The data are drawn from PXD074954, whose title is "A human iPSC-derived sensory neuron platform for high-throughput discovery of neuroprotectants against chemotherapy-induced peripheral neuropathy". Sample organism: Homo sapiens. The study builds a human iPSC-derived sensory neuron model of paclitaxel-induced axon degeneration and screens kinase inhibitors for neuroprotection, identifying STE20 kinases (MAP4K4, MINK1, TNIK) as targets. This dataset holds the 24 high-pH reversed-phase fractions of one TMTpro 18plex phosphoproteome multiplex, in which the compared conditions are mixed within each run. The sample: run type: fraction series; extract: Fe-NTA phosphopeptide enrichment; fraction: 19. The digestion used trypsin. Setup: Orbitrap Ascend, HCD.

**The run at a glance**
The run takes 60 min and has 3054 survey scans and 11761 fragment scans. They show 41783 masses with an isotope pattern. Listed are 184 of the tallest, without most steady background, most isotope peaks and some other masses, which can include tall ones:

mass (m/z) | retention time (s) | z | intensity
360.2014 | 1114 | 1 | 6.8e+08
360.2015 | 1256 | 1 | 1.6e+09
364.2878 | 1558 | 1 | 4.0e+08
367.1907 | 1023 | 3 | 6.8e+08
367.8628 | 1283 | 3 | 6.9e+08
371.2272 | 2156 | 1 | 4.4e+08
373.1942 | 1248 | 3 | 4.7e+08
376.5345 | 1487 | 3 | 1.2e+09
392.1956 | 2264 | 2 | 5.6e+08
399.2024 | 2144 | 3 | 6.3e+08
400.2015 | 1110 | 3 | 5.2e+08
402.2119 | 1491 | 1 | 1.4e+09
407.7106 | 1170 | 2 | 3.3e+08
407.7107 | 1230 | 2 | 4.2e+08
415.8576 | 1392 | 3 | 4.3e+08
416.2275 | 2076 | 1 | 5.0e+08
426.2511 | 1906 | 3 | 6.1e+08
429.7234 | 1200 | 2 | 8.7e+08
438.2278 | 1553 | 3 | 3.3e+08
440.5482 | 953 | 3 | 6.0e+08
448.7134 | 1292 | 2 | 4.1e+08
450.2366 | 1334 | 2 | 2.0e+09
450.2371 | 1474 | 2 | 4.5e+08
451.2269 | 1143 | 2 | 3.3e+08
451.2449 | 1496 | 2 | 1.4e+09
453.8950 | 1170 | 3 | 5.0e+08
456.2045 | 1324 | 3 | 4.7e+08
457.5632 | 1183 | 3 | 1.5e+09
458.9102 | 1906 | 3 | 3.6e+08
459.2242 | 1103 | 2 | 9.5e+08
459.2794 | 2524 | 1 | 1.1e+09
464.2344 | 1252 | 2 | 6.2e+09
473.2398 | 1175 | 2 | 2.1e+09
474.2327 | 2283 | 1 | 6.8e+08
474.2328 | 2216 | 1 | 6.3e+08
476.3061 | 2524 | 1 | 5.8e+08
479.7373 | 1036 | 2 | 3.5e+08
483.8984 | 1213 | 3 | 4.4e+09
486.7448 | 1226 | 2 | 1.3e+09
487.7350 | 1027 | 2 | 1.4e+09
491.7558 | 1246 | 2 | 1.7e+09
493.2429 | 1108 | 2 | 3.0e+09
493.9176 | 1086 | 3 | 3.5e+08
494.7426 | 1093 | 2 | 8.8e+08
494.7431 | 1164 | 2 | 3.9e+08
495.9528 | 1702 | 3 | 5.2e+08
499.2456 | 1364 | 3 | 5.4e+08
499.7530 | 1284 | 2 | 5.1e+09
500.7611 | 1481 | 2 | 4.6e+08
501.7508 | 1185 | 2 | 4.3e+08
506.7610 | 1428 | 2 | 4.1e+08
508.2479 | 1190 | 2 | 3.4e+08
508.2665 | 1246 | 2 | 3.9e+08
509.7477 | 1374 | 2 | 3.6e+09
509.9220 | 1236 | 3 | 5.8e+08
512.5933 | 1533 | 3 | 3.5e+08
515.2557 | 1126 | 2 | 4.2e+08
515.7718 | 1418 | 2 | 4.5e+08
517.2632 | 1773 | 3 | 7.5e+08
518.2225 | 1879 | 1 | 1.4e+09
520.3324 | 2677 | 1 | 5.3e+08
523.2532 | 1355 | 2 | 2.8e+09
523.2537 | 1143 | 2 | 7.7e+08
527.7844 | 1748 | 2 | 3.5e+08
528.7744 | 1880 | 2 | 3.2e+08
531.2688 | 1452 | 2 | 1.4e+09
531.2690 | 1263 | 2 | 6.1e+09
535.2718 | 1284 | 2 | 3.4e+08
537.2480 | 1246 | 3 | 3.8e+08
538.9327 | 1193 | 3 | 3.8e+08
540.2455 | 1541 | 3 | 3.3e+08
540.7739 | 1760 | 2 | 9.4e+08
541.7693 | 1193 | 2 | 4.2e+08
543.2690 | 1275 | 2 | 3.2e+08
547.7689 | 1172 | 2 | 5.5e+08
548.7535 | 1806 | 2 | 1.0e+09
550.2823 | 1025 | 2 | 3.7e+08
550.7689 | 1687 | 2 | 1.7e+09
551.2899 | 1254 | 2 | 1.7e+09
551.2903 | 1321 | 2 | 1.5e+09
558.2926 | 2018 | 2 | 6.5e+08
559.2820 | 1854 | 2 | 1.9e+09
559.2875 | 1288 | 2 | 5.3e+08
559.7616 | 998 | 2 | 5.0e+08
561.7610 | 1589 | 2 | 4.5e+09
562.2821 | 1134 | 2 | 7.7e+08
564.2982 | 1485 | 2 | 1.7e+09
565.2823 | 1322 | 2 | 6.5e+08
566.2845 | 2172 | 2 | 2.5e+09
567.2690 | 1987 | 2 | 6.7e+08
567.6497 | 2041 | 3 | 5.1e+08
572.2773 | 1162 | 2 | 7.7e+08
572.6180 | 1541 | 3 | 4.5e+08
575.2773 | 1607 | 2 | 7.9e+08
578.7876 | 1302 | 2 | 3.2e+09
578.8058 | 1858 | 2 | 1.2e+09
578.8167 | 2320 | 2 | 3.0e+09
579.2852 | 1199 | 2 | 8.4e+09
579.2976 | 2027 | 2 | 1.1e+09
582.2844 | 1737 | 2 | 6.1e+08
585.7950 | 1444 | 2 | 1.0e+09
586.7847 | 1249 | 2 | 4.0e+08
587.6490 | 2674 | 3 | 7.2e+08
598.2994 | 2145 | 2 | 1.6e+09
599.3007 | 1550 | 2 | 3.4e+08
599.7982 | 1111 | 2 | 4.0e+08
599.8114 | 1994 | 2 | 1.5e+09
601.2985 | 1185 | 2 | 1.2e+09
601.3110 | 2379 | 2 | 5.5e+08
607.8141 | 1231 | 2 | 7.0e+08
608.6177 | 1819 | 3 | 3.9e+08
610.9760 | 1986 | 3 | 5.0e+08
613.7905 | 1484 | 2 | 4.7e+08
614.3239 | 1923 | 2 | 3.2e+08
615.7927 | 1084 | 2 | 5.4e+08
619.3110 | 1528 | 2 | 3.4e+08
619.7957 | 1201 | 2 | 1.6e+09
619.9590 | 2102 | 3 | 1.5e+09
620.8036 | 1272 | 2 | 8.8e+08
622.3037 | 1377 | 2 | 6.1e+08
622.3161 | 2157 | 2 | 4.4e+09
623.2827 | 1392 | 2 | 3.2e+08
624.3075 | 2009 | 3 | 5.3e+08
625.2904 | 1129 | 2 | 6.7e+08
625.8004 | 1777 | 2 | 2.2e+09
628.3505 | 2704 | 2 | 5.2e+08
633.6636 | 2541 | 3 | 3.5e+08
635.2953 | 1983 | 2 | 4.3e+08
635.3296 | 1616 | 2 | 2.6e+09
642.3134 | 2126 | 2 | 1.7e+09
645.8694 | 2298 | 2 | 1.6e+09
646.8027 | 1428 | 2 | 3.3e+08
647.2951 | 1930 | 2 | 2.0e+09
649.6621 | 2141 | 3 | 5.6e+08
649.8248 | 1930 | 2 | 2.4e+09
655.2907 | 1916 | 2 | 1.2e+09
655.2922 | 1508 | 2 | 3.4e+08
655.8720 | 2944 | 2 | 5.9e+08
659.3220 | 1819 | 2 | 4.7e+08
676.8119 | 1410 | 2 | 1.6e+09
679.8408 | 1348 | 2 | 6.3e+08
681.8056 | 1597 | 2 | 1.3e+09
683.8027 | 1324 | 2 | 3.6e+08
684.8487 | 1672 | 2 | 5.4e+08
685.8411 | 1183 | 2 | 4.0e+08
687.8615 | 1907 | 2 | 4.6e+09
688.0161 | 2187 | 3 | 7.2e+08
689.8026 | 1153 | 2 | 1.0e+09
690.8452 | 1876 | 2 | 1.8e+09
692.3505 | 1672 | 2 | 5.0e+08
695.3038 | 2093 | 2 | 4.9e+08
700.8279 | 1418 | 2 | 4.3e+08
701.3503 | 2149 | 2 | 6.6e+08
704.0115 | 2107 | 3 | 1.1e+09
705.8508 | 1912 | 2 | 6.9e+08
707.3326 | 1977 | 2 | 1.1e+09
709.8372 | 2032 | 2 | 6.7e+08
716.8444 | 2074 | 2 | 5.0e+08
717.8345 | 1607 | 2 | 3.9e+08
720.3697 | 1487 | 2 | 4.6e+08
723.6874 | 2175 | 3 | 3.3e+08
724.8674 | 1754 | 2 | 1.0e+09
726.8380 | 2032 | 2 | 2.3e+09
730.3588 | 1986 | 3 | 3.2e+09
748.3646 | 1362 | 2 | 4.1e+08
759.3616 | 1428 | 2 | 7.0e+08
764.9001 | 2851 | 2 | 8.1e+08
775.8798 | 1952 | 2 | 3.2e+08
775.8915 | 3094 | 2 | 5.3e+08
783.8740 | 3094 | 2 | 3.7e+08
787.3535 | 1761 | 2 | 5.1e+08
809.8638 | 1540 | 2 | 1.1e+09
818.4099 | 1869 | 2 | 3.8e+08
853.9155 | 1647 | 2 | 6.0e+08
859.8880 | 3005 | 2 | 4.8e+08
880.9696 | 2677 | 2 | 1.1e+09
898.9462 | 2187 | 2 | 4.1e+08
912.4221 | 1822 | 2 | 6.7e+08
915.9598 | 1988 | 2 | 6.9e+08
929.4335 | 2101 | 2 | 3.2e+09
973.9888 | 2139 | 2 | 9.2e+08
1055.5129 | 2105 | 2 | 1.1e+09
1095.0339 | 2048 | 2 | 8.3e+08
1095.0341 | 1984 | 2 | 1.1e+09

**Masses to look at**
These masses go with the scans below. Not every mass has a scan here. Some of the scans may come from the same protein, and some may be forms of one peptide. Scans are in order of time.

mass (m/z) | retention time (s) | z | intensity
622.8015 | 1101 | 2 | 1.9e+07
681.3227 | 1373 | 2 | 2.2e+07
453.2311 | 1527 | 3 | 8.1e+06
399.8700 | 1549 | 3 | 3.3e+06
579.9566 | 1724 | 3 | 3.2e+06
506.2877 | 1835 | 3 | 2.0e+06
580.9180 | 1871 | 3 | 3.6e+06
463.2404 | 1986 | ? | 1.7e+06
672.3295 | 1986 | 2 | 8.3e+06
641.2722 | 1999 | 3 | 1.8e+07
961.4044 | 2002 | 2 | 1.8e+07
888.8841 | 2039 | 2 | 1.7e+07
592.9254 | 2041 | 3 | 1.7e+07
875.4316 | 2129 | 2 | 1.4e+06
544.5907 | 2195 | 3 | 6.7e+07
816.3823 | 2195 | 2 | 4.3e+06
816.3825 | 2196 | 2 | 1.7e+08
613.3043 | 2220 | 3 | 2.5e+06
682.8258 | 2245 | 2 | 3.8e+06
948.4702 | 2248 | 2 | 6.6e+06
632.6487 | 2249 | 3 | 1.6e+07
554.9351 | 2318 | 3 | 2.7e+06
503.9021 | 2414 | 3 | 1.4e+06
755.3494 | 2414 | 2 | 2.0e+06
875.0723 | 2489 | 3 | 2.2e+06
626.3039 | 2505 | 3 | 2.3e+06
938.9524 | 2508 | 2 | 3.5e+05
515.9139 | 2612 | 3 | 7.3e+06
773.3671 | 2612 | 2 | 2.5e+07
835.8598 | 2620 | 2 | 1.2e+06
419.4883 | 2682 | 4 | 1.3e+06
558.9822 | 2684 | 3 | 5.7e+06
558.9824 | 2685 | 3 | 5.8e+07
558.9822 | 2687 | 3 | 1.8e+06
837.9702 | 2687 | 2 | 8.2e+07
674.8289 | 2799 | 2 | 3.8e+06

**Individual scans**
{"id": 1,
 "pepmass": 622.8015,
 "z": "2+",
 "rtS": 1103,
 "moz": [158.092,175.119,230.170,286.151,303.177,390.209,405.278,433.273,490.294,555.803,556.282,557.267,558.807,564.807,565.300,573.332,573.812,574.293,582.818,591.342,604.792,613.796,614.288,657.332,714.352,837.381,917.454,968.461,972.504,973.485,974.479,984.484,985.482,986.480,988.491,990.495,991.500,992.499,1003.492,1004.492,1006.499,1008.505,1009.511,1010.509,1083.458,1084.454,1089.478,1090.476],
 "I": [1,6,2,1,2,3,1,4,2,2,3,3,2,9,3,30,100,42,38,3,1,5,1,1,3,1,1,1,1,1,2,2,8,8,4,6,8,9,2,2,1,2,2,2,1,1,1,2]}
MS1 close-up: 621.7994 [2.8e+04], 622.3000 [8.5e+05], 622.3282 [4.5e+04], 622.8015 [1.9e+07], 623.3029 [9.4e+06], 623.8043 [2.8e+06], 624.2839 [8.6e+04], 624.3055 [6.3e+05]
Annotation:
parent-H3PO4²⁺: 573.812
y5: 574.293
b3-H3PO4: 573.332
y1: 175.119
parent-H2O²⁺: 613.796
b1: 433.273
y3: 390.209
y5-H2O: 556.282
y7-H3PO4: 714.352
y5-NH3: 557.267
y2: 303.177
b2: 490.294
y6-H3PO4: 657.332
y1-NH3: 158.092
b5-H2O: 837.381
parent-NH3²⁺: 614.288
b7-H3PO4: 972.504
a1: 405.278
y2-NH3: 286.151
Rank 1: [+304.2071]-QGT[+79.9663]PSSQR (99%)
Source protein: RNA-binding protein 7 (RBM7, Q9Y580)

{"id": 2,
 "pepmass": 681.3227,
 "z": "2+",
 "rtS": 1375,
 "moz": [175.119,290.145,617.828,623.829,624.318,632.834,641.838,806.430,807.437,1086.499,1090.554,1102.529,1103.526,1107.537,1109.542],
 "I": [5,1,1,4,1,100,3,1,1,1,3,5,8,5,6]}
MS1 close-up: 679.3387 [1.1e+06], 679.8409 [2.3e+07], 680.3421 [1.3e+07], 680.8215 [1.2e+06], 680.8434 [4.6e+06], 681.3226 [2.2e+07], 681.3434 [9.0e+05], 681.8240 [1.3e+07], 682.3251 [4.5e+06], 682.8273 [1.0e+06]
Annotation:
y1: 175.119
b6: 806.430
y2: 290.145
Rank 1: [+304.2071]-GQASSAVS[+79.9663]DR (80%); [+304.2071]-GQASS[+79.9663]AVSDR (5%); something else (15%)
Same sequence; the site is what is uncertain.
Source protein: Filaggrin (FLG, P20930), a common contaminant

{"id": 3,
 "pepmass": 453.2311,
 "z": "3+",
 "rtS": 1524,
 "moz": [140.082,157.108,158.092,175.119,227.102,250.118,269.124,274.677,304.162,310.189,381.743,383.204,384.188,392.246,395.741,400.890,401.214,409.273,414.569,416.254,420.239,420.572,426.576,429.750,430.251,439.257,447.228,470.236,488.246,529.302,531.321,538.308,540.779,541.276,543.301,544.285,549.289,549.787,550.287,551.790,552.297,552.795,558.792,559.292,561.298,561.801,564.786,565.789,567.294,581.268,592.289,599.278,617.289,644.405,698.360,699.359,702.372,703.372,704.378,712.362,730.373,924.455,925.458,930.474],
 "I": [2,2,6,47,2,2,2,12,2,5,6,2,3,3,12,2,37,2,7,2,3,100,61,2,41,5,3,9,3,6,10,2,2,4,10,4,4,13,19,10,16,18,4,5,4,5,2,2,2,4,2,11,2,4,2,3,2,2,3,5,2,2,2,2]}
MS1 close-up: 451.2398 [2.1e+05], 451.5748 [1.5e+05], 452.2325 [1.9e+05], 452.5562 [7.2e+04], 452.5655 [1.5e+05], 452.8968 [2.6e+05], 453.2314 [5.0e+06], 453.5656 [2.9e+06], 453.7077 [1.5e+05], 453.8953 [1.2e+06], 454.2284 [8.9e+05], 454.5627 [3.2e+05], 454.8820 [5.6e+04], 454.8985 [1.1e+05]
Annotation:
parent-H3PO4³⁺: 420.572
y1: 175.119
b5-H3PO4²⁺: 430.251
y3: 401.214
b2²⁺: 274.677
b4²⁺: 395.741
y5-H3PO4: 599.278
b7-H3PO4²⁺: 543.301
b2-NH3: 531.321
y4-H3PO4: 470.236
y1-NH3: 158.092
y6-H3PO4: 712.362
b3-NH3: 644.405
b1: 392.246
y3-NH3: 384.188
parent-H2O³⁺: 447.228
int(PE): 227.102
b7²⁺: 592.289
y3-H2O: 383.204
y1-H2O: 157.108
y2: 304.162
Rank 1: [+304.2071]-SRIES[+79.9663]PER (99%)
Source protein: Zinc finger and BTB domain-containing protein 34 (ZBTB34, Q8NCN2)

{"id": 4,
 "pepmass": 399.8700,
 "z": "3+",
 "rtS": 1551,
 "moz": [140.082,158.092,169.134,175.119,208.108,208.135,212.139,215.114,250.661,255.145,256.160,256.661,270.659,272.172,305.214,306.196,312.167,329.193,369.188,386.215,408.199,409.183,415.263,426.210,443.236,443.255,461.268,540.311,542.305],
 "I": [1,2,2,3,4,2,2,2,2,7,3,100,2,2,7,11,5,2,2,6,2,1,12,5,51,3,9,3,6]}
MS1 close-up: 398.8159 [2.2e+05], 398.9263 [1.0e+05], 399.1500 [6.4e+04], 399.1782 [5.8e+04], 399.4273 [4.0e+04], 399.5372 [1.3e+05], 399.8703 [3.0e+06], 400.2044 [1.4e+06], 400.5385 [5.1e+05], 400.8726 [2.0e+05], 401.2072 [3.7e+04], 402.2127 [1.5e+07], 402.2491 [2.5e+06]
Annotation:
y5: 443.236
b2-H3PO4: 461.268
cleaved tag: 305.214
y2-NH3: 255.145
y6: 542.305
y4: 386.215
y3-NH3: 312.167
y5-NH3: 426.210
y1: 175.119
y3: 329.193
y2: 272.172
y1-NH3: 158.092
y4-NH3: 369.188
Rank 1: [+304.2071]-SS[+79.9663]PVGGGPR (70%); [+304.2071]-S[+79.9663]SPVGGGPR (25%)
Same sequence; the site is what is uncertain.
Source protein: Cdc42 effector protein 1 (CDC42EP1, Q00587)

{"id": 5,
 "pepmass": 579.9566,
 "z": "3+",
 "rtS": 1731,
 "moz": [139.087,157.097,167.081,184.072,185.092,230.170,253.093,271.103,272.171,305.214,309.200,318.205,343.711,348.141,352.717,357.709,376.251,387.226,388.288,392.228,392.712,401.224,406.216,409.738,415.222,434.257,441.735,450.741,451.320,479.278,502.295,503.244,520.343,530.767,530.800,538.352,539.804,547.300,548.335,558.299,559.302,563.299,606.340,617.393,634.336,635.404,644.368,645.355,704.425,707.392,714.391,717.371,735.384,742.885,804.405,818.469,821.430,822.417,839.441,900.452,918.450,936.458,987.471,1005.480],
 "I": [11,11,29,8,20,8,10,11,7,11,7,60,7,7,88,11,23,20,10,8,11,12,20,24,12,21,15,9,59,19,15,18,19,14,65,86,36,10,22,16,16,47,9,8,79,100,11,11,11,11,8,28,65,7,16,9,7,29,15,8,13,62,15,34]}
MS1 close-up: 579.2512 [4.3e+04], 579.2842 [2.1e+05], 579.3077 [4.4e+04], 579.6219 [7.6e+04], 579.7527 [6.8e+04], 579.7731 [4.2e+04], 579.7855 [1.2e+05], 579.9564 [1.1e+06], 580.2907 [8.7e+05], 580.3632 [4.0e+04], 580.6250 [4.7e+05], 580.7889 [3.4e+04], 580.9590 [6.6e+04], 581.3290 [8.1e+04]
Annotation:
y3: 635.404
y4-H3PO4²⁺: 352.717
y2: 538.352
b3: 634.336
b4: 735.384
b6: 936.458
y3²⁺: 318.205
y1: 451.320
b2: 563.299
b7-H3PO4: 1005.480
int(PS-H2O): 167.081
b5: 822.417
b4-H2O: 717.371
y5-H3PO4²⁺: 409.738
b1: 434.257
int(PS): 185.092
y2-H2O: 520.343
b5-H2O: 804.405
b6-H2O: 918.450
a4: 707.392
int(PS-CO): 157.097
y4-H3PO4: 704.425
cleaved tag: 305.214
parent-H3PO4³⁺: 547.300
a3: 606.340
y5-H3PO4: 818.469
y3-H2O: 617.393
y3-H2O²⁺: 309.200
Rank 1: [+304.2071]-EEATSNS[+79.9663]PSK[+304.2071] (99%)
Source protein: Transcription initiation factor TFIID subunit 1-like (TAF1L, Q8IZX4) (or a close relative)

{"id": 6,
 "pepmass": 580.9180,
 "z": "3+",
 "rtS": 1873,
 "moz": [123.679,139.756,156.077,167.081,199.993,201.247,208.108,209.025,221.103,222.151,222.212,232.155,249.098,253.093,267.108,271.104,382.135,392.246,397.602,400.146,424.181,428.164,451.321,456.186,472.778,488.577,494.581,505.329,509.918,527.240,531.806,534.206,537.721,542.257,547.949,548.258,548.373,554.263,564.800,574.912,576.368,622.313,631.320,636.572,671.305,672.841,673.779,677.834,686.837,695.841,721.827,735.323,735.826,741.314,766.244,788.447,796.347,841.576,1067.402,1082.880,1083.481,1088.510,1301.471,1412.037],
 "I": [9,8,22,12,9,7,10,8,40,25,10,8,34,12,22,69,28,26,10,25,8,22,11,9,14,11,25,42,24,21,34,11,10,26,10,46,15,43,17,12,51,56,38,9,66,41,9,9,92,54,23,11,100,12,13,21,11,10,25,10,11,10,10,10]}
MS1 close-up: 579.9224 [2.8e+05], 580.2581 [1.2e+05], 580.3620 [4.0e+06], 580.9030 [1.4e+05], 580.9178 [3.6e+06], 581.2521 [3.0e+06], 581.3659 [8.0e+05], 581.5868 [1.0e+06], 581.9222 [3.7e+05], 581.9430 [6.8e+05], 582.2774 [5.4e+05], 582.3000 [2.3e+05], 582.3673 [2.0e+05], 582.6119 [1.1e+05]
Annotation:
b10²⁺: 735.826
b10-H3PO4²⁺: 686.837
y2: 271.104
b9²⁺: 671.305
b9-H3PO4²⁺: 622.313
b3: 576.368
parent-H3PO4³⁺: 548.258
b2: 505.329
int(EH-H2O): 249.098
y3-H2O: 382.135
b1: 392.246
y9-H3PO4: 1067.402
y3: 400.146
int(EH): 267.108
y7-H3PO4²⁺: 428.164
b5: 788.447
b8-H3PO4²⁺: 564.800
a3: 548.373
b6²⁺: 472.778
int(PDRS[+79.9663]DD): 766.244
y2-H2O: 253.093
parent-H2O³⁺: 574.912
y9-H3PO4²⁺: 534.206
Rank 1: [+304.2071]-SLAPDRS[+79.9663]DDEHD (99%)
Source protein: Unconventional myosin-XVIIIa (MYO18A, Q92614)

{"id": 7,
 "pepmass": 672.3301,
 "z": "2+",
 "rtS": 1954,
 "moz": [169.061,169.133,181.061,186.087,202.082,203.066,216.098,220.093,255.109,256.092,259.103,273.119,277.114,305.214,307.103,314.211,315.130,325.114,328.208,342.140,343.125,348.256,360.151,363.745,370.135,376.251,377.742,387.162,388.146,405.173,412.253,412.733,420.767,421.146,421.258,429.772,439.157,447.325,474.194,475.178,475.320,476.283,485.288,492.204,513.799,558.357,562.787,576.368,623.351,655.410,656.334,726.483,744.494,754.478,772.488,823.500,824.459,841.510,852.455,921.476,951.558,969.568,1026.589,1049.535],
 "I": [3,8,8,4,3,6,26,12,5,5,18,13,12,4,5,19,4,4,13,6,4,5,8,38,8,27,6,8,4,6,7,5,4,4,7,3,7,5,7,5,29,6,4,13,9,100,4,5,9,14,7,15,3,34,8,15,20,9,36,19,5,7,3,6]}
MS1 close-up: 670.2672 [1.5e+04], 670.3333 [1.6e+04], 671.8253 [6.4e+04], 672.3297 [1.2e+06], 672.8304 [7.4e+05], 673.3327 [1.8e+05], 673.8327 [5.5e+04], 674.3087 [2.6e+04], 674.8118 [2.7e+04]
Annotation:
b3-H3PO4: 558.357
b5: 852.455
b5-H3PO4: 754.478
b2: 475.320
b1: 376.251
int(SQ): 216.098
a5: 824.459
b6-H2O: 921.476
y3-H2O: 259.103
b4-H3PO4: 655.410
int(SQG): 273.119
y5: 492.204
y3: 277.114
y2: 220.093
b6-H3PO4: 841.510
y4-H2O: 387.162
int(SQGS): 360.151
b7-H3PO4: 969.568
b3: 656.334
y5-H2O: 474.194
y4: 405.173
b7-H2O: 1049.535
y2-NH3: 203.066
a1: 348.256
int(SQG-H2O): 255.109
y5-NH3: 475.178
a2: 447.325
int(QG): 186.087
cleaved tag: 305.214
y4-NH3: 388.146
y2-H2O: 202.082
b8-H3PO4: 1026.589
Rank 1: [+304.2071]-AVT[+79.9663]PVSQGSN (99%)
Source protein: B-cell CLL/lymphoma 9 protein (BCL9, O00512)

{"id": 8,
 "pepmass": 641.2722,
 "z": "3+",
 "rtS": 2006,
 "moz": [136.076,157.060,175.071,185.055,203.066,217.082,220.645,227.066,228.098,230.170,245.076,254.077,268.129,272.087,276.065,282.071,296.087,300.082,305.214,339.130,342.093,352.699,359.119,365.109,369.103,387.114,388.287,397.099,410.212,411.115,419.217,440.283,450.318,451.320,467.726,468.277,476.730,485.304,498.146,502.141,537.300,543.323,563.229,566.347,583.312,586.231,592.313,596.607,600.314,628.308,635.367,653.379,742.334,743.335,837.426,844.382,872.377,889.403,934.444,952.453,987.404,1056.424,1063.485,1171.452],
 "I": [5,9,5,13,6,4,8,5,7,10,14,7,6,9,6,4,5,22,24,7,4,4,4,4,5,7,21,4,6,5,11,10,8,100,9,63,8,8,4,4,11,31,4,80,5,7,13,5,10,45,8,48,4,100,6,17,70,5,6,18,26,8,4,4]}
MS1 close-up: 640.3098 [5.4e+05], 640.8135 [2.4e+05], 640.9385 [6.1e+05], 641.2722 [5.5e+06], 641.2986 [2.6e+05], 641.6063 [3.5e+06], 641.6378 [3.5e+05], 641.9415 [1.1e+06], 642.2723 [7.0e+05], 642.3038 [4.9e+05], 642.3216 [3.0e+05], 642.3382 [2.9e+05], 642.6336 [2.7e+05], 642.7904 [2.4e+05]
Annotation:
b3: 743.335
y1: 451.320
y2: 566.347
b4: 872.377
b1: 468.277
y3: 653.379
b2: 628.308
b5: 987.404
cleaved tag: 305.214
y6-H3PO4: 952.453
a4: 844.382
int(DE): 245.076
int(DS-H2O): 185.055
y5-H3PO4²⁺: 419.217
a2: 600.314
a1: 440.283
y3-H2O: 635.367
y6-H3PO4²⁺: 476.730
b6-H3PO4: 1056.424
int(C[+57.0215]D): 276.065
y5-H3PO4: 837.426
int(DS): 203.066
int(DE-H2O): 227.066
imm(Y): 136.076
int(DS-CO): 175.071
int(DE-CO): 217.082
b7-H3PO4: 1171.452
Rank 1: [+304.2071]-YC[+57.0215]DEDS[+79.9663]DSDK[+304.2071] (98%)
Source protein: E3 ubiquitin-protein ligase Praja-1 (PJA1, Q8NG27)

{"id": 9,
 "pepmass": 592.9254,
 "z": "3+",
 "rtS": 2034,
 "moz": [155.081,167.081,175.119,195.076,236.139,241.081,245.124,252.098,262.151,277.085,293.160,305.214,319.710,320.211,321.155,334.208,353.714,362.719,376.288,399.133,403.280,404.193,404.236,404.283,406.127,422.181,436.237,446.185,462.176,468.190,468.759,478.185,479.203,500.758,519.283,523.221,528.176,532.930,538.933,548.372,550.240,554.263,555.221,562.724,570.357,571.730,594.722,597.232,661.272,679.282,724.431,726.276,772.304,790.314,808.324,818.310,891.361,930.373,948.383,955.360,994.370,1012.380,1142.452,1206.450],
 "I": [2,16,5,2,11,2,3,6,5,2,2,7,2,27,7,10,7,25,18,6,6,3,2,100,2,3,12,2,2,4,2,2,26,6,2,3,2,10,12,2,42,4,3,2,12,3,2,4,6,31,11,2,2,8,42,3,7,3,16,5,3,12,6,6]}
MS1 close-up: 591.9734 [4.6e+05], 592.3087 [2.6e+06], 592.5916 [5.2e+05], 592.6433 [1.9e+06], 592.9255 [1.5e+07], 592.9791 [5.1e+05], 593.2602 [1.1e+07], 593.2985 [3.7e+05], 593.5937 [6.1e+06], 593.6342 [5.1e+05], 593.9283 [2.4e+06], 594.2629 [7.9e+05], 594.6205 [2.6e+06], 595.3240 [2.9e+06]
Annotation:
b1: 404.283
y7: 808.324
y5: 550.240
y6: 679.282
y4: 479.203
a1: 376.288
y9-CH4SO: 948.383
y9: 1012.380
b3-H3PO4: 570.357
b5-H3PO4: 724.431
y7-H2O: 790.314
cleaved tag: 305.214
y8-CH4SO: 891.361
y6-H2O: 661.272
y2: 262.151
y1: 175.119
y8: 955.360
y3: 422.181
y10-CH4SO²⁺: 523.221
y9-H2O: 994.370
y10²⁺: 555.221
y2-NH3: 245.124
y8-CH4SO²⁺: 446.185
int(M[+15.9949]E): 277.085
y4-NH3: 462.176
int(M[+15.9949]EE): 406.127
int(PG): 155.081
y8²⁺: 478.185
Rank 1: [+304.2071]-VPS[+79.9663]PGM[+15.9949]EEAGC[+57.0215]SR (99%)
Source protein: BRCA1-A complex subunit RAP80 (UIMC1, Q96RL1)

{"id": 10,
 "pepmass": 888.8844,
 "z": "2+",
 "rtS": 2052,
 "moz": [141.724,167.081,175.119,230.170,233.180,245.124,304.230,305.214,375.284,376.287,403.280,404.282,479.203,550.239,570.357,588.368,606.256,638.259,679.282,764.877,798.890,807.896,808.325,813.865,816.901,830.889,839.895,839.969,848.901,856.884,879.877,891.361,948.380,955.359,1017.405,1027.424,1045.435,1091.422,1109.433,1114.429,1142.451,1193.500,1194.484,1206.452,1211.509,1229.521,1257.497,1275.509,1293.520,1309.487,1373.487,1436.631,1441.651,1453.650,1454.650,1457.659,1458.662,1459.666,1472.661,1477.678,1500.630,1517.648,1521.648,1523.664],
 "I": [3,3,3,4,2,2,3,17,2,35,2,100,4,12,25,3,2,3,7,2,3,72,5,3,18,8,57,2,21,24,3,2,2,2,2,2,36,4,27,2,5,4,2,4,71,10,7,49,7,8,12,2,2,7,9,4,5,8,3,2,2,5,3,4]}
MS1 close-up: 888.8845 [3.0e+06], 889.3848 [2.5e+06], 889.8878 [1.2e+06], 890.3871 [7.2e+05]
Same neutral mass as scan 9, in a different charge state and at about the same time. Shared peaks include that scan's b1, y1, y4, y5, y6, y7 and y8.
Annotation:
b1: 404.282
parent-H3PO4²⁺: 839.895
y12-H3PO4: 1275.509
y10-CH4SO: 1045.435
a1: 376.287
y10: 1109.433
b3-H3PO4: 570.357
parent-CH4SO²⁺: 856.884
cleaved tag: 305.214
y5: 550.239
y12: 1373.487
y12-CH4SO: 1309.487
y6: 679.282
y7: 808.325
y4: 479.203
y10-H2O: 1091.422
y1: 175.119
y12-H3PO4²⁺: 638.259
parent-H2O²⁺: 879.877
y8-CH4SO: 891.361
y2-NH3: 245.124
y9-CH4SO: 948.380
y8: 955.359
Rank 1: [+304.2071]-VPS[+79.9663]PGM[+15.9949]EEAGC[+57.0215]SR (99%)
Source protein: BRCA1-A complex subunit RAP80 (UIMC1, Q96RL1)

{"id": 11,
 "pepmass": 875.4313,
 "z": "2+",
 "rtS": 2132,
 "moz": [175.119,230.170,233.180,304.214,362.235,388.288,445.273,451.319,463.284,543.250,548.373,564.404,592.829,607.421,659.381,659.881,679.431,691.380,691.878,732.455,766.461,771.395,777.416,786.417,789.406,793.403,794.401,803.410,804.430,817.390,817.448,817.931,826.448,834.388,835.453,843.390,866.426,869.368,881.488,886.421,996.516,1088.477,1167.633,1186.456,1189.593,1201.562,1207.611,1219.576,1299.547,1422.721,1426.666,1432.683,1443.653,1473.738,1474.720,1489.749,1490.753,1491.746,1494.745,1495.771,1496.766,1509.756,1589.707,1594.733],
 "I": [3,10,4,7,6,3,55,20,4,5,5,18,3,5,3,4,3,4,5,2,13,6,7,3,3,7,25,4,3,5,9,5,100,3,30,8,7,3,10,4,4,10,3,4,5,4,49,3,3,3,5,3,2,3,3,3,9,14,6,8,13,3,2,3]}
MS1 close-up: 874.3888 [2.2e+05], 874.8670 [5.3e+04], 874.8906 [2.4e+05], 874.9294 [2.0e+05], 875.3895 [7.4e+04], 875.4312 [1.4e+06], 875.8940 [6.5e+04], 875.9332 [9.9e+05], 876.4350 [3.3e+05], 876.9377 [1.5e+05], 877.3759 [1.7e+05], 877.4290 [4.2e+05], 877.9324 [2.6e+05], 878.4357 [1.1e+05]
Annotation:
parent-H3PO4²⁺: 826.448
b2-H3PO4: 445.273
y8: 1207.611
y1: 451.319
y2: 564.404
y4: 766.461
b8-H3PO4: 1088.477
y5: 881.488
parent-H2O²⁺: 866.426
b1: 362.235
b5-H3PO4: 771.395
b2: 543.250
y8-H2O: 1189.593
b8: 1186.456
b9-H3PO4: 1201.562
y6: 996.516
b6-H3PO4: 886.421
y3: 679.431
b9: 1299.547
b5: 869.368
Rank 1: [+304.2071]-GT[+79.9663]PNDDSDIK[+304.2071] (99%)
Source protein: B-cell CLL/lymphoma 9 protein (BCL9, O00512)

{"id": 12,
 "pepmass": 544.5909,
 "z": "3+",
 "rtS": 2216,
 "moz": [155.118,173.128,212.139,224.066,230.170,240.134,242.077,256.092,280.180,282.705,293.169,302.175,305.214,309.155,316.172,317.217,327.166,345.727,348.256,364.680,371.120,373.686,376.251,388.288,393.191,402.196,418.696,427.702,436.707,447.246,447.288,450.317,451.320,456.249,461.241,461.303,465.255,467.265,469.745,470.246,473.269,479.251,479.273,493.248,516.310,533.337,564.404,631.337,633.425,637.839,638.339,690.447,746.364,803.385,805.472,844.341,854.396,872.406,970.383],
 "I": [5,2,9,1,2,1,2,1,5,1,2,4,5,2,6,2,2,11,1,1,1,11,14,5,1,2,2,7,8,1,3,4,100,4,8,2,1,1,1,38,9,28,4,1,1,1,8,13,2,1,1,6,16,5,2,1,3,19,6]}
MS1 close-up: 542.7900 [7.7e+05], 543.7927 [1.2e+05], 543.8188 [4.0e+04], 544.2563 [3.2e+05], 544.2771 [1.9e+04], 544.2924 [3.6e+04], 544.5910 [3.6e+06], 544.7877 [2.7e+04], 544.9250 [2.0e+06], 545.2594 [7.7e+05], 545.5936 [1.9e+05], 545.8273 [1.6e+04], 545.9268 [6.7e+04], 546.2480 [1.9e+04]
Annotation:
y1: 451.320
b5-H3PO4: 746.364
b1: 376.251
b4-H3PO4: 631.337
y4-H3PO4²⁺: 345.727
y2: 564.404
y4-H3PO4: 690.447
b7-H3PO4: 970.383
cleaved tag: 305.214
b6-H3PO4: 803.385
b2: 447.288
y3-H3PO4: 633.425
y5-H3PO4: 805.472
y3-H3PO4²⁺: 317.217
b3-H3PO4: 516.310
y2²⁺: 282.705
a1: 348.256
b5: 844.341
Rank 1: [+304.2071]-AAS[+79.9663]DDGS[+79.9663]LK[+304.2071] (99%)
Source protein: Unconventional myosin-XVIIIa (MYO18A, Q92614)

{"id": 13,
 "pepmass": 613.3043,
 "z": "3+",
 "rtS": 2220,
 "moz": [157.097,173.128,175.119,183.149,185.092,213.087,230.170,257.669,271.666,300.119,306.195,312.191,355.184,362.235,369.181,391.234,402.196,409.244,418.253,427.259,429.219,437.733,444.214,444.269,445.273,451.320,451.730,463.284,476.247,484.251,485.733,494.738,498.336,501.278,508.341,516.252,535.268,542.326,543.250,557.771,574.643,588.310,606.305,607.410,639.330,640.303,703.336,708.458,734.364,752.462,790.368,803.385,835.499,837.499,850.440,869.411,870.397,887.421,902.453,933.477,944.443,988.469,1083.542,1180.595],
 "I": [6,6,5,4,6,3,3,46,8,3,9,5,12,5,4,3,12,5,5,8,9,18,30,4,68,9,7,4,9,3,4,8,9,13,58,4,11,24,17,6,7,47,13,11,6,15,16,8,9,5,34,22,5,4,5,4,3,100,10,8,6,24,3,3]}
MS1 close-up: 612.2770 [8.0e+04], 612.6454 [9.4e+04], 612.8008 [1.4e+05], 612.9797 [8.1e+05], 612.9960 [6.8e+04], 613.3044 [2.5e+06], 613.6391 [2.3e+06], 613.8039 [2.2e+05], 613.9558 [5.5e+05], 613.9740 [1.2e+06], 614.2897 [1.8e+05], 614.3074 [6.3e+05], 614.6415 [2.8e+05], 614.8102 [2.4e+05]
Annotation:
y8: 887.421
b2-H3PO4: 445.273
y5: 588.310
y7: 790.368
y8²⁺: 444.214
b3-H3PO4: 542.326
y9: 988.469
b2: 543.250
y6: 703.336
b3: 640.303
y4: 501.278
b6-H2O: 933.477
y9²⁺: 494.738
int(PS-CO): 157.097
y12-H2O²⁺: 639.330
int(PS): 185.092
b1: 362.235
b5: 850.440
y1: 175.119
b5-H3PO4: 752.462
int(PPLT): 409.244
int(PLT): 312.191
y8-H2O: 869.411
y9-H2O²⁺: 485.733
y8-NH3: 870.397
y10-H2O: 1083.542
y11-H2O: 1180.595
int(PSD): 300.119
y4-NH3: 484.251
Rank 1: [+304.2071]-GT[+79.9663]PPLTPSDSPQTR (99%)
Source protein: Zinc finger CCHC domain-containing protein 8 (ZCCHC8, Q6NZY4)

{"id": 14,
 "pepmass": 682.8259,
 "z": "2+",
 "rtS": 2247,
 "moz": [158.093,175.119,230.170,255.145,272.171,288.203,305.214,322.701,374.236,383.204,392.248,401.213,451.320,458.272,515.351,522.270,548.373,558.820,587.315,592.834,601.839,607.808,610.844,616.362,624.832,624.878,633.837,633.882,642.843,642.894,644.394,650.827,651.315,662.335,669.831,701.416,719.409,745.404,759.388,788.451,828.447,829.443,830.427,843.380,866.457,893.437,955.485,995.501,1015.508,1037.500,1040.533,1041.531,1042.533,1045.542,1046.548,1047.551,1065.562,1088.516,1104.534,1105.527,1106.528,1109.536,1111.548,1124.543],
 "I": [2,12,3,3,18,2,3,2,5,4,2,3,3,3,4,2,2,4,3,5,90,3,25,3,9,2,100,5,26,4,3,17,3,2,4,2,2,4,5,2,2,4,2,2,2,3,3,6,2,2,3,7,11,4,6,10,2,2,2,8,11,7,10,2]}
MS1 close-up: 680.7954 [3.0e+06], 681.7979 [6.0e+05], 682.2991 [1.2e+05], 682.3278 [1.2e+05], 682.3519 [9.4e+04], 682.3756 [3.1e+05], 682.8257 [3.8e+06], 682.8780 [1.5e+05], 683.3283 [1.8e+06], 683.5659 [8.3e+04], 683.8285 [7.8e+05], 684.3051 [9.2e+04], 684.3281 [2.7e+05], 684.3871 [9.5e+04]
Annotation:
parent-H3PO4²⁺: 633.837
parent-CH4SO²⁺: 650.827
y1: 175.119
b4-H3PO4: 745.404
y7-CH4SO: 829.443
b3-H3PO4: 616.362
y4-CH4SO: 458.272
y7: 893.437
y5: 651.315
y5-CH4SO: 587.315
cleaved tag: 305.214
y2: 288.203
b4: 843.380
y1-NH3: 158.093
y4: 522.270
Rank 1: [+304.2071]-S[+79.9663]LEEM[+15.9949]SLR (99%)
Source protein: Unconventional myosin-XVIIIa (MYO18A, Q92614)

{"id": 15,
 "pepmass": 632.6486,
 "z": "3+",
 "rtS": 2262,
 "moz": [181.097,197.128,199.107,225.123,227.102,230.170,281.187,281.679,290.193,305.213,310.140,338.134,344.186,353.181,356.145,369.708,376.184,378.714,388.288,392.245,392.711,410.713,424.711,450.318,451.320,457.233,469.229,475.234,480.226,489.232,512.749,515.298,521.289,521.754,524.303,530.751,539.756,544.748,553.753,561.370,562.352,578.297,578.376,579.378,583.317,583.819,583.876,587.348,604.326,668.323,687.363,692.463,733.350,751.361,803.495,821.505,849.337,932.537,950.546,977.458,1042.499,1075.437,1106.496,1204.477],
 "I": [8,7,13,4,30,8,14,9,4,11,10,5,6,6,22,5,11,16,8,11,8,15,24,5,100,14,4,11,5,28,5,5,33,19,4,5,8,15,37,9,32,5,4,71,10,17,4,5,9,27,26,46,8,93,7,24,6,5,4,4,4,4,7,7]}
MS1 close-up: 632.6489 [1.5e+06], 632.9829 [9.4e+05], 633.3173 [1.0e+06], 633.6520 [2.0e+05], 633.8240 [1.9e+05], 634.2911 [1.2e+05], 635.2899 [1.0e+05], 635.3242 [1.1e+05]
Annotation:
y1: 451.320
b4-H3PO4: 751.361
y2: 579.378
y3: 692.463
b2: 521.289
y2-NH3: 562.352
int(PE): 227.102
b3: 668.323
y4: 821.505
int(PEE): 356.145
int(PE-CO): 199.107
cleaved tag: 305.213
b1: 392.245
y2-H2O: 561.370
b3-CH4SO: 604.326
y2-NH3²⁺: 281.679
b7-H3PO4: 1106.496
y4-H2O: 803.495
b7: 1204.477
b4: 849.337
int(PEE-H2O): 338.134
y6-H2O²⁺: 515.298
y5-H2O: 932.537
b6: 1075.437
int(PEEL): 469.229
b6-H3PO4: 977.458
y2²⁺: 290.193
y5: 950.546
y6²⁺: 524.303
Rank 1: [+304.2071]-SEM[+15.9949]T[+79.9663]PEELQK[+304.2071] (99%)
Source protein: Small nuclear ribonucleoprotein Sm D2 (SNRPD2, P62316)

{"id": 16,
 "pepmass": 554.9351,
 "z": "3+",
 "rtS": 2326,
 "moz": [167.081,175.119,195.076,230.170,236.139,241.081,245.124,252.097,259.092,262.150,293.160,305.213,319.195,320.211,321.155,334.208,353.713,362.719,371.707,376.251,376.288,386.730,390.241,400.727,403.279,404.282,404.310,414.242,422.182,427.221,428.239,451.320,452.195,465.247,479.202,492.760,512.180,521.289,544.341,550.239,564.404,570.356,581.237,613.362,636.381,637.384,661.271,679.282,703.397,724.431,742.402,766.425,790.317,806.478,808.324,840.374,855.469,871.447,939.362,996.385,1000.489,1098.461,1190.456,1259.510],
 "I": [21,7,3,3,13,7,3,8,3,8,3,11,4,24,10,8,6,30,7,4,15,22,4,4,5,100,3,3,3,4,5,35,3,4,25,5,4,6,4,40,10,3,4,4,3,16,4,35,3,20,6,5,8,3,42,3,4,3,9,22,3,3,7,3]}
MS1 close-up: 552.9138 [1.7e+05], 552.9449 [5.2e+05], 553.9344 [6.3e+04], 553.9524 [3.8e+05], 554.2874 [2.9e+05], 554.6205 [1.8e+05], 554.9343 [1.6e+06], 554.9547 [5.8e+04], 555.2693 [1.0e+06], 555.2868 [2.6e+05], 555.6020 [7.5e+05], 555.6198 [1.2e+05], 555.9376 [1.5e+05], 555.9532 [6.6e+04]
Compared with scan 10, the neutral mass is about 113.97 Da lighter. The peaks in common include scan 10's b1, y1, y4, y5, y6 and y7. Moved by the same mass: that scan's y12 to 1259.510.
Annotation:
b1: 404.282
y7: 808.324
y5: 550.239
y6: 679.282
y4: 479.202
y9: 996.385
int(PS[-18.0106]): 167.081
b5: 724.431
a1: 376.288
cleaved tag: 305.213
int(PS[-18.0106]PG): 321.155
y8: 939.362
y7-H2O: 790.317
y2: 262.150
int(EE-H2O): 241.081
y1: 175.119
b6: 855.469
int(PS[-18.0106]PGME): 581.237
y6-H2O: 661.271
b3: 570.356
int(EE): 259.092
y2-NH3: 245.124
y12: 1259.510
y3: 422.182
int(PS[-18.0106]PGM): 452.195
Rank 1: [+304.2071]-VPS[-18.0106]PGMEEAGC[+57.0215]SR (85%); something else (15%)
Source protein: BRCA1-A complex subunit RAP80 (UIMC1, Q96RL1)

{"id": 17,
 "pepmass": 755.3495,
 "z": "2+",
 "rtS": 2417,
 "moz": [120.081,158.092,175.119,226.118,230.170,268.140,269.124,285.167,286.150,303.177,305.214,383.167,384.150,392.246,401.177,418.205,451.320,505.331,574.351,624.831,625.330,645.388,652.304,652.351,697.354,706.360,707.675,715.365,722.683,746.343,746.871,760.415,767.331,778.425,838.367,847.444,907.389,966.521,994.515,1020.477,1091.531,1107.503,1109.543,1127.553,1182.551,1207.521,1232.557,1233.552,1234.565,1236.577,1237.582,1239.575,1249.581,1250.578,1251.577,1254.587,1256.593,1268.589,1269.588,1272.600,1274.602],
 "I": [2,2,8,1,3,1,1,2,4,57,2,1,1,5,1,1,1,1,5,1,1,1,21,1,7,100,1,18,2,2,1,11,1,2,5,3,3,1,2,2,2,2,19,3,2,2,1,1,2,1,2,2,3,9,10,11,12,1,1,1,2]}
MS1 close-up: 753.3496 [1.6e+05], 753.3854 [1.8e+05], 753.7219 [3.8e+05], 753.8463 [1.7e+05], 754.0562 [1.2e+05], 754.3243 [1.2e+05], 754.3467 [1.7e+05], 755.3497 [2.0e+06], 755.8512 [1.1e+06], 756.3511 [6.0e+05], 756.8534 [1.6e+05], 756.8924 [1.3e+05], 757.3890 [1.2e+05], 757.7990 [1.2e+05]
Annotation:
parent-H3PO4²⁺: 706.360
y2: 303.177
y5: 652.304
b8-H3PO4: 1109.543
b5-H3PO4: 760.415
y1: 175.119
b1: 392.246
b3-H3PO4: 574.351
y7: 838.367
y2-NH3: 286.150
b6-H3PO4: 847.444
y8-H3PO4: 907.389
y9-H3PO4: 1020.477
y2-H2O: 285.167
imm(F): 120.081
b7-H3PO4: 994.515
y1-NH3: 158.092
cleaved tag: 305.214
b8: 1207.521
parent-H2O²⁺: 746.343
b2: 505.331
b4-H3PO4: 645.388
y6: 767.331
y3: 418.205
y3-NH3: 401.177
Rank 1: [+304.2071]-SIS[+79.9663]ADSFDQR (99%)
Source protein: B-cell CLL/lymphoma 9 protein (BCL9, O00512)

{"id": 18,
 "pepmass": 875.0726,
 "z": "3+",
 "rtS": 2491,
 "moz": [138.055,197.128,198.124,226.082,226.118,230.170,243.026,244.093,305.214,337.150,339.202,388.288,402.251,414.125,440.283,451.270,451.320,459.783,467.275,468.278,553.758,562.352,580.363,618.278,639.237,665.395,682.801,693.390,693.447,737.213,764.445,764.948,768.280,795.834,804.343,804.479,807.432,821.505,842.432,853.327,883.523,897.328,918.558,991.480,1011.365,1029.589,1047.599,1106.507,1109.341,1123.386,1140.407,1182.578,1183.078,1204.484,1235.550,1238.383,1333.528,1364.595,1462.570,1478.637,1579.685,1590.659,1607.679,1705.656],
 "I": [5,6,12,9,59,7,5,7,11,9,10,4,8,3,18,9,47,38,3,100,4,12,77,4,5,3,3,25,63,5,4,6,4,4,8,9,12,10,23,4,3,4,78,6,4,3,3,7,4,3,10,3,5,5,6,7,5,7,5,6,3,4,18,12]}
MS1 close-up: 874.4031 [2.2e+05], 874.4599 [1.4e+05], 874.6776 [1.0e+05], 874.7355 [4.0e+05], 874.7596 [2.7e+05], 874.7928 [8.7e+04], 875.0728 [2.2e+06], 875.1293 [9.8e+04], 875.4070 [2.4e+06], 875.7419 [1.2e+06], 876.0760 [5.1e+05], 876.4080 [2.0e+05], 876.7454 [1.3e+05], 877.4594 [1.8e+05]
Annotation:
b1: 468.278
y5: 918.558
y2: 580.363
y3: 693.447
int(PQ): 226.118
y1: 451.320
y5²⁺: 459.783
b3: 693.390
a1: 440.283
b11-H3PO4: 1607.679
int(PQ-CO): 198.124
b4: 807.432
b11: 1705.656
y2-H2O: 562.352
cleaved tag: 305.214
int(PQI): 339.202
y4: 821.505
y5-NH3²⁺: 451.270
y4-NH3: 804.479
int(EN-H2O): 226.082
y4-H2O²⁺: 402.251
b7-H3PO4: 1106.507
int(EN): 244.093
b9-H3PO4: 1364.595
b8-H3PO4: 1235.550
b6-H3PO4: 991.480
b10-H3PO4: 1478.637
int(PQNS[+79.9663]DD): 737.213
b7: 1204.484
b9: 1462.570
b8: 1333.528
a3: 665.395
y6: 1047.599
y6-H2O: 1029.589
Rank 1: [+304.2071]-YPQNS[+79.9663]DDEENEPQIEK[+304.2071] (99%)
Source protein: DNA polymerase zeta catalytic subunit (REV3L, O60673)

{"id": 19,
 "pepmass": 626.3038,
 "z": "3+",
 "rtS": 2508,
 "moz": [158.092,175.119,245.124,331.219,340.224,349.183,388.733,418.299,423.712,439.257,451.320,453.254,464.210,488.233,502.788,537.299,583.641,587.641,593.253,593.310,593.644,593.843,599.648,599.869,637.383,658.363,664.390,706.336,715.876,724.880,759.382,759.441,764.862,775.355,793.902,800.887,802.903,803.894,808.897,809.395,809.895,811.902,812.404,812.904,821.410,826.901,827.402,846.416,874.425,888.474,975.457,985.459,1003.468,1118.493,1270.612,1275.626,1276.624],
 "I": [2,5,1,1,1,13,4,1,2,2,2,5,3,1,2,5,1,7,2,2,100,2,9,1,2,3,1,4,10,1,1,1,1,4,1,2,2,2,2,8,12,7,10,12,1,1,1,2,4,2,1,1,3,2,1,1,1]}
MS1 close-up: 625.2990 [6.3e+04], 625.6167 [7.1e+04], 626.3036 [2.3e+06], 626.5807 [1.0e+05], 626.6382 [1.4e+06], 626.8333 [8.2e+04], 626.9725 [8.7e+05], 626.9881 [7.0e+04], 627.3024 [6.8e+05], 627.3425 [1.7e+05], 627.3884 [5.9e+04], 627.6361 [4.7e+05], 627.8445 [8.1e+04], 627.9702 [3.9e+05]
Annotation:
parent-H3PO4³⁺: 593.644
y3: 349.183
b10-H3PO4²⁺: 715.876
b7-H3PO4²⁺: 537.299
y1: 175.119
b5²⁺: 453.254
y7-H3PO4: 775.355
b4²⁺: 388.733
y6: 706.336
y8-H3PO4: 874.425
y4: 464.210
y9-H3PO4: 1003.468
b9-H3PO4²⁺: 658.363
y1-NH3: 158.092
y5: 593.253
b12-H3PO4²⁺: 802.903
b6²⁺: 502.788
b8-H3PO4²⁺: 593.843
y10-H3PO4: 1118.493
b5-NH3: 888.474
b10²⁺: 764.862
b1: 418.299
y2-NH3: 245.124
b3²⁺: 331.219
Rank 1: [+304.2071]-ISRDEVS[+79.9663]LEDSSR (99%)
Source protein: Stromal interaction molecule 2 (STIM2, Q9P246)

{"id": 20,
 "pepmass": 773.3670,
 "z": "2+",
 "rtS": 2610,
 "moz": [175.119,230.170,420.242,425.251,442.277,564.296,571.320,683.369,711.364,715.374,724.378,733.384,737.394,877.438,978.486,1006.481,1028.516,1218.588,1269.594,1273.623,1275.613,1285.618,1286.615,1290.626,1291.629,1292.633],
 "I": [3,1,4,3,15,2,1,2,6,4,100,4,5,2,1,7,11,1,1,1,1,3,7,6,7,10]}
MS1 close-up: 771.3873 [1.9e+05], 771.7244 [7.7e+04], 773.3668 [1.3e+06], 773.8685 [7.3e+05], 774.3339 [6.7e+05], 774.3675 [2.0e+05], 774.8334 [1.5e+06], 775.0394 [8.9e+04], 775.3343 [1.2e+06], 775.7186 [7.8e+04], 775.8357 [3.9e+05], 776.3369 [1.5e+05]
Annotation:
parent-H3PO4²⁺: 724.378
y4: 442.277
y10-H3PO4: 1028.516
b7-H3PO4: 1006.481
b4: 711.364
y7-H3PO4: 737.394
b1: 420.242
y1: 175.119
y4-NH3: 425.251
b3: 564.296
a4: 683.369
b6-H3PO4: 877.438
y5: 571.320
Rank 1: [+304.2071]-DGSFPS[+79.9663]EPGLR (99%)
Source protein: Cdc42 effector protein 1 (CDC42EP1, Q00587)

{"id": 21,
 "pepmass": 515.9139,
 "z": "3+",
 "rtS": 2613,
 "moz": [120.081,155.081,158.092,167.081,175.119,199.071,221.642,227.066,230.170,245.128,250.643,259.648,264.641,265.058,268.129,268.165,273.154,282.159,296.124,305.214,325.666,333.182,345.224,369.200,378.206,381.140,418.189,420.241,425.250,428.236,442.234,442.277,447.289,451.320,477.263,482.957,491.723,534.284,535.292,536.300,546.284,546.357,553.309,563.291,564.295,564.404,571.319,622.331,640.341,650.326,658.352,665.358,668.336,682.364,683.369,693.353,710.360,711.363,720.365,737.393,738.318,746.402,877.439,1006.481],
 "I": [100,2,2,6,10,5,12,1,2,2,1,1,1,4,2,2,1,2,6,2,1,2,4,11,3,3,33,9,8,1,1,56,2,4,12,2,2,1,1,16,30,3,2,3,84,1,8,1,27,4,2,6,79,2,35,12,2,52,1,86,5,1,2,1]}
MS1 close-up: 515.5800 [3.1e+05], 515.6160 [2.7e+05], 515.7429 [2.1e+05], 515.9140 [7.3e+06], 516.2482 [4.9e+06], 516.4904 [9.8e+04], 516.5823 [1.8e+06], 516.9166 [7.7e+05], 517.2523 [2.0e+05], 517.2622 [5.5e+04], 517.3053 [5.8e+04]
The same neutral mass as scan 20, at another charge and at about the same time. The peaks in common include scan 20's b1, b3, b4, y1, y4 and y5.
Annotation:
imm(F): 120.081
y7-H3PO4: 737.393
b3: 564.295
y4: 442.277
b4: 711.363
a4: 683.369
y7²⁺: 418.189
b3-H2O: 546.284
y6-H3PO4: 640.341
a3: 536.300
b2: 477.263
b4-H2O: 693.353
y4²⁺: 221.642
y7-H3PO4²⁺: 369.200
y1: 175.119
b1: 420.241
y4-NH3: 425.250
y5: 571.319
y6: 738.318
y3: 345.224
int(PS[+79.9663]): 265.058
y5-H2O: 553.309
cleaved tag: 305.214
int(PG): 155.081
int(PGL): 268.165
y1-NH3: 158.092
int(FP): 245.128
y8²⁺: 491.723
b6-H3PO4: 877.439
b7-H3PO4: 1006.481
Rank 1: [+304.2071]-DGSFPS[+79.9663]EPGLR (99%)
Source protein: Cdc42 effector protein 1 (CDC42EP1, Q00587)

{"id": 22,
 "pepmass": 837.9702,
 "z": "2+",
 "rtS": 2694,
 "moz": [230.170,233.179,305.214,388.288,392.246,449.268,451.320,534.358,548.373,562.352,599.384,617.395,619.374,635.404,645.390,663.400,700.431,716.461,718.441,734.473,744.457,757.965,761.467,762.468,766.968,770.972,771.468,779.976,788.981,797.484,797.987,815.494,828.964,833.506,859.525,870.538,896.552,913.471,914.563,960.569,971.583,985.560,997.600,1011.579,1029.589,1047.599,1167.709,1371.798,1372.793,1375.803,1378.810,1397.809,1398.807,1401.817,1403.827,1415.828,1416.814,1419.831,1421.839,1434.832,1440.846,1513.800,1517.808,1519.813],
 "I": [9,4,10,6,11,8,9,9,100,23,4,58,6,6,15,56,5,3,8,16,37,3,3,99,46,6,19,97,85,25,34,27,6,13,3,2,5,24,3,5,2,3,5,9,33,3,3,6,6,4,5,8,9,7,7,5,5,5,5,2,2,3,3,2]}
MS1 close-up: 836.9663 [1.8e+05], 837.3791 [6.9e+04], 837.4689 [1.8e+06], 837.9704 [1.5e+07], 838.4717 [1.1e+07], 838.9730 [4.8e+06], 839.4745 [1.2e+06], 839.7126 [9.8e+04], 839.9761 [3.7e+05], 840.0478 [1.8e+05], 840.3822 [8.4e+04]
Annotation:
y2: 548.373
b5: 762.468
parent-H3PO4²⁺: 788.981
y3-H3PO4: 617.395
b4: 663.400
b5-H2O: 744.457
b8-H3PO4: 1029.589
y5-H3PO4: 815.494
y5: 913.471
b3: 562.352
a5: 734.473
b4-H2O: 645.390
b1: 392.246
cleaved tag: 305.214
a3: 534.358
y1: 451.320
b2: 449.268
y4-H3PO4: 718.441
parent-H2O²⁺: 828.964
a4: 635.404
b7: 960.569
b6: 859.525
y6-H3PO4: 914.563
Rank 1: [+304.2071]-SGLTVPTS[+79.9663]PK[+304.2071] (90%); [+304.2071]-SGLTVPT[+79.9663]SPK[+304.2071] (5%)
Same sequence; the site is what is uncertain.
Source protein: Programmed cell death protein 4 (PDCD4, Q53EL6)

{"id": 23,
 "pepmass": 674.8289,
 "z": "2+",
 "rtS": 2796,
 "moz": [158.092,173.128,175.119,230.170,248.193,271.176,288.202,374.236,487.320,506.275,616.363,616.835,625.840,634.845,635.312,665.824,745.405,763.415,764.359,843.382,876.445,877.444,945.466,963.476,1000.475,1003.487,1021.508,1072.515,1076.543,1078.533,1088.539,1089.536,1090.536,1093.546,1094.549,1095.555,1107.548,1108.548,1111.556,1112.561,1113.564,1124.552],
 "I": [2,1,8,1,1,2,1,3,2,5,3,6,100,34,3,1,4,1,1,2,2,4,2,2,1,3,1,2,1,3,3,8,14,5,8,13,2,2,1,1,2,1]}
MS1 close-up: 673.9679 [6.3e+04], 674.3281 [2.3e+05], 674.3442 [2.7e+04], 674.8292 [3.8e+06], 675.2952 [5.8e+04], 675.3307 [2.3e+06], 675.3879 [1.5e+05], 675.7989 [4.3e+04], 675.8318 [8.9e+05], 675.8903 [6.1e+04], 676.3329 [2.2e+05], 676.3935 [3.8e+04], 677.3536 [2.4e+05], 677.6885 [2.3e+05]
Against scan 14, the neutral mass is about 15.99 Da lighter. Recurring here: that scan's b4, y1 and y2. Shifted by that mass: that scan's y4 to 506.275, y5 to 635.312, y7 to 877.444.
Annotation:
parent-H3PO4²⁺: 625.840
y1: 175.119
y4: 506.275
b4-H3PO4: 745.405
y7: 877.444
y5: 635.312
b3-H3PO4: 616.363
b6-H3PO4: 963.476
b5-H3PO4: 876.445
y1-NH3: 158.092
b4: 843.382
y2-NH3: 271.176
b2-H3PO4: 487.320
y6: 764.359
parent-H2O²⁺: 665.824
y2: 288.202
Rank 1: [+304.2071]-S[+79.9663]LEEMSLR (99%)
Source protein: Unconventional myosin-XVIIIa (MYO18A, Q92614)

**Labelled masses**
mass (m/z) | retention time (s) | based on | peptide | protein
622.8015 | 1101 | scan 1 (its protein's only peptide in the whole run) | [+304.2071]-QGT[+79.9663]PSSQR | RBM7 (rests on one peptide)
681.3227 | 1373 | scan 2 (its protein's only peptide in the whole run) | [+304.2071]-GQASSAVS[+79.9663]DR (site uncertain) | FLG, a contaminant (rests on one peptide)
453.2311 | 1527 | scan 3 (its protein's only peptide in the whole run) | [+304.2071]-SRIES[+79.9663]PER | ZBTB34 (rests on one peptide)
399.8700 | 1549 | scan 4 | [+304.2071]-SS[+79.9663]PVGGGPR (site uncertain) | CDC42EP1
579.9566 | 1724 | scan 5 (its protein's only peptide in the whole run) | [+304.2071]-EEATSNS[+79.9663]PSK[+304.2071] | TAF1L (or a close relative) (rests on one peptide)
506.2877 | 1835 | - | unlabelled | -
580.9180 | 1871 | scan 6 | [+304.2071]-SLAPDRS[+79.9663]DDEHD | MYO18A
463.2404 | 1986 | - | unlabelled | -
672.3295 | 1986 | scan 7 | [+304.2071]-AVT[+79.9663]PVSQGSN | BCL9
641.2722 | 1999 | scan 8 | [+304.2071]-YC[+57.0215]DEDS[+79.9663]DSDK[+304.2071] | PJA1
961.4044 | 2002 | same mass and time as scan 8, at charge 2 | [+304.2071]-YC[+57.0215]DEDS[+79.9663]DSDK[+304.2071] | PJA1
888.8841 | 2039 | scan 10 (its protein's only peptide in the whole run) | [+304.2071]-VPS[+79.9663]PGM[+15.9949]EEAGC[+57.0215]SR | UIMC1 (rests on one peptide)
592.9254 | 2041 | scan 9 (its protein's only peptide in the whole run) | [+304.2071]-VPS[+79.9663]PGM[+15.9949]EEAGC[+57.0215]SR | UIMC1 (rests on one peptide)
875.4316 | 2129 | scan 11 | [+304.2071]-GT[+79.9663]PNDDSDIK[+304.2071] | BCL9
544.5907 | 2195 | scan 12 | [+304.2071]-AAS[+79.9663]DDGS[+79.9663]LK[+304.2071] | MYO18A
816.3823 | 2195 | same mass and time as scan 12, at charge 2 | [+304.2071]-AAS[+79.9663]DDGS[+79.9663]LK[+304.2071] | MYO18A
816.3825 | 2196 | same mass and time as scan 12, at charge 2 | [+304.2071]-AAS[+79.9663]DDGS[+79.9663]LK[+304.2071] | MYO18A
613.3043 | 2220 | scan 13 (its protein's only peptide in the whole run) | [+304.2071]-GT[+79.9663]PPLTPSDSPQTR | ZCCHC8 (rests on one peptide)
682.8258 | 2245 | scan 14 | [+304.2071]-S[+79.9663]LEEM[+15.9949]SLR | MYO18A
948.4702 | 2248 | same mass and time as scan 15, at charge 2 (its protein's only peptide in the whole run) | [+304.2071]-SEM[+15.9949]T[+79.9663]PEELQK[+304.2071] | SNRPD2 (rests on one peptide)
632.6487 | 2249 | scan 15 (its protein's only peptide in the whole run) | [+304.2071]-SEM[+15.9949]T[+79.9663]PEELQK[+304.2071] | SNRPD2 (rests on one peptide)
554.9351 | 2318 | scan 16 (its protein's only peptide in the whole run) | [+304.2071]-VPS[-18.0106]PGMEEAGC[+57.0215]SR | UIMC1 (rests on one peptide)
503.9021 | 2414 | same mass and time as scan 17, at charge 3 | [+304.2071]-SIS[+79.9663]ADSFDQR | BCL9
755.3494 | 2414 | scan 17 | [+304.2071]-SIS[+79.9663]ADSFDQR | BCL9
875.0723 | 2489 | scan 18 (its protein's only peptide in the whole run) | [+304.2071]-YPQNS[+79.9663]DDEENEPQIEK[+304.2071] | REV3L (rests on one peptide)
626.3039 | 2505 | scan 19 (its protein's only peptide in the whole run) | [+304.2071]-ISRDEVS[+79.9663]LEDSSR | STIM2 (rests on one peptide)
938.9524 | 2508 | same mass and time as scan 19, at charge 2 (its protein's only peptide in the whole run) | [+304.2071]-ISRDEVS[+79.9663]LEDSSR | STIM2 (rests on one peptide)
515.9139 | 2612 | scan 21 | [+304.2071]-DGSFPS[+79.9663]EPGLR | CDC42EP1
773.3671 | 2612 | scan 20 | [+304.2071]-DGSFPS[+79.9663]EPGLR | CDC42EP1
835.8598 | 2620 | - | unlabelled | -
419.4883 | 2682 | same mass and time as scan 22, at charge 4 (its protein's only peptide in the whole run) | [+304.2071]-SGLTVPTS[+79.9663]PK[+304.2071] (site uncertain) | PDCD4 (rests on one peptide)
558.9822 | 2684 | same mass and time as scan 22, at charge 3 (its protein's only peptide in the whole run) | [+304.2071]-SGLTVPTS[+79.9663]PK[+304.2071] (site uncertain) | PDCD4 (rests on one peptide)
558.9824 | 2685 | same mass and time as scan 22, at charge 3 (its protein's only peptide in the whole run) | [+304.2071]-SGLTVPTS[+79.9663]PK[+304.2071] (site uncertain) | PDCD4 (rests on one peptide)
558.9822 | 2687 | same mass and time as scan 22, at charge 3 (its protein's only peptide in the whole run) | [+304.2071]-SGLTVPTS[+79.9663]PK[+304.2071] (site uncertain) | PDCD4 (rests on one peptide)
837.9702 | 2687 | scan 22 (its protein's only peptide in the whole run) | [+304.2071]-SGLTVPTS[+79.9663]PK[+304.2071] (site uncertain) | PDCD4 (rests on one peptide)
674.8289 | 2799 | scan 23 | [+304.2071]-S[+79.9663]LEEMSLR | MYO18A

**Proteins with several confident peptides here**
- Scans 4, 20 and 21: 2 peptides of Cdc42 effector protein 1 (CDC42EP1, Q00587). These scans cover residues 178-188 and 302-310 of its 391 residues.
- Scans 6, 12, 14 and 23: 3 peptides of Unconventional myosin-XVIIIa (MYO18A, Q92614). These scans cover residues 35-42, 1996-2004 and 2014-2025 of its 2054 residues.
- Scans 7, 11 and 17: 3 peptides of B-cell CLL/lymphoma 9 protein (BCL9, O00512). These scans cover residues 102-111, 114-123 and 313-322 of its 1426 residues.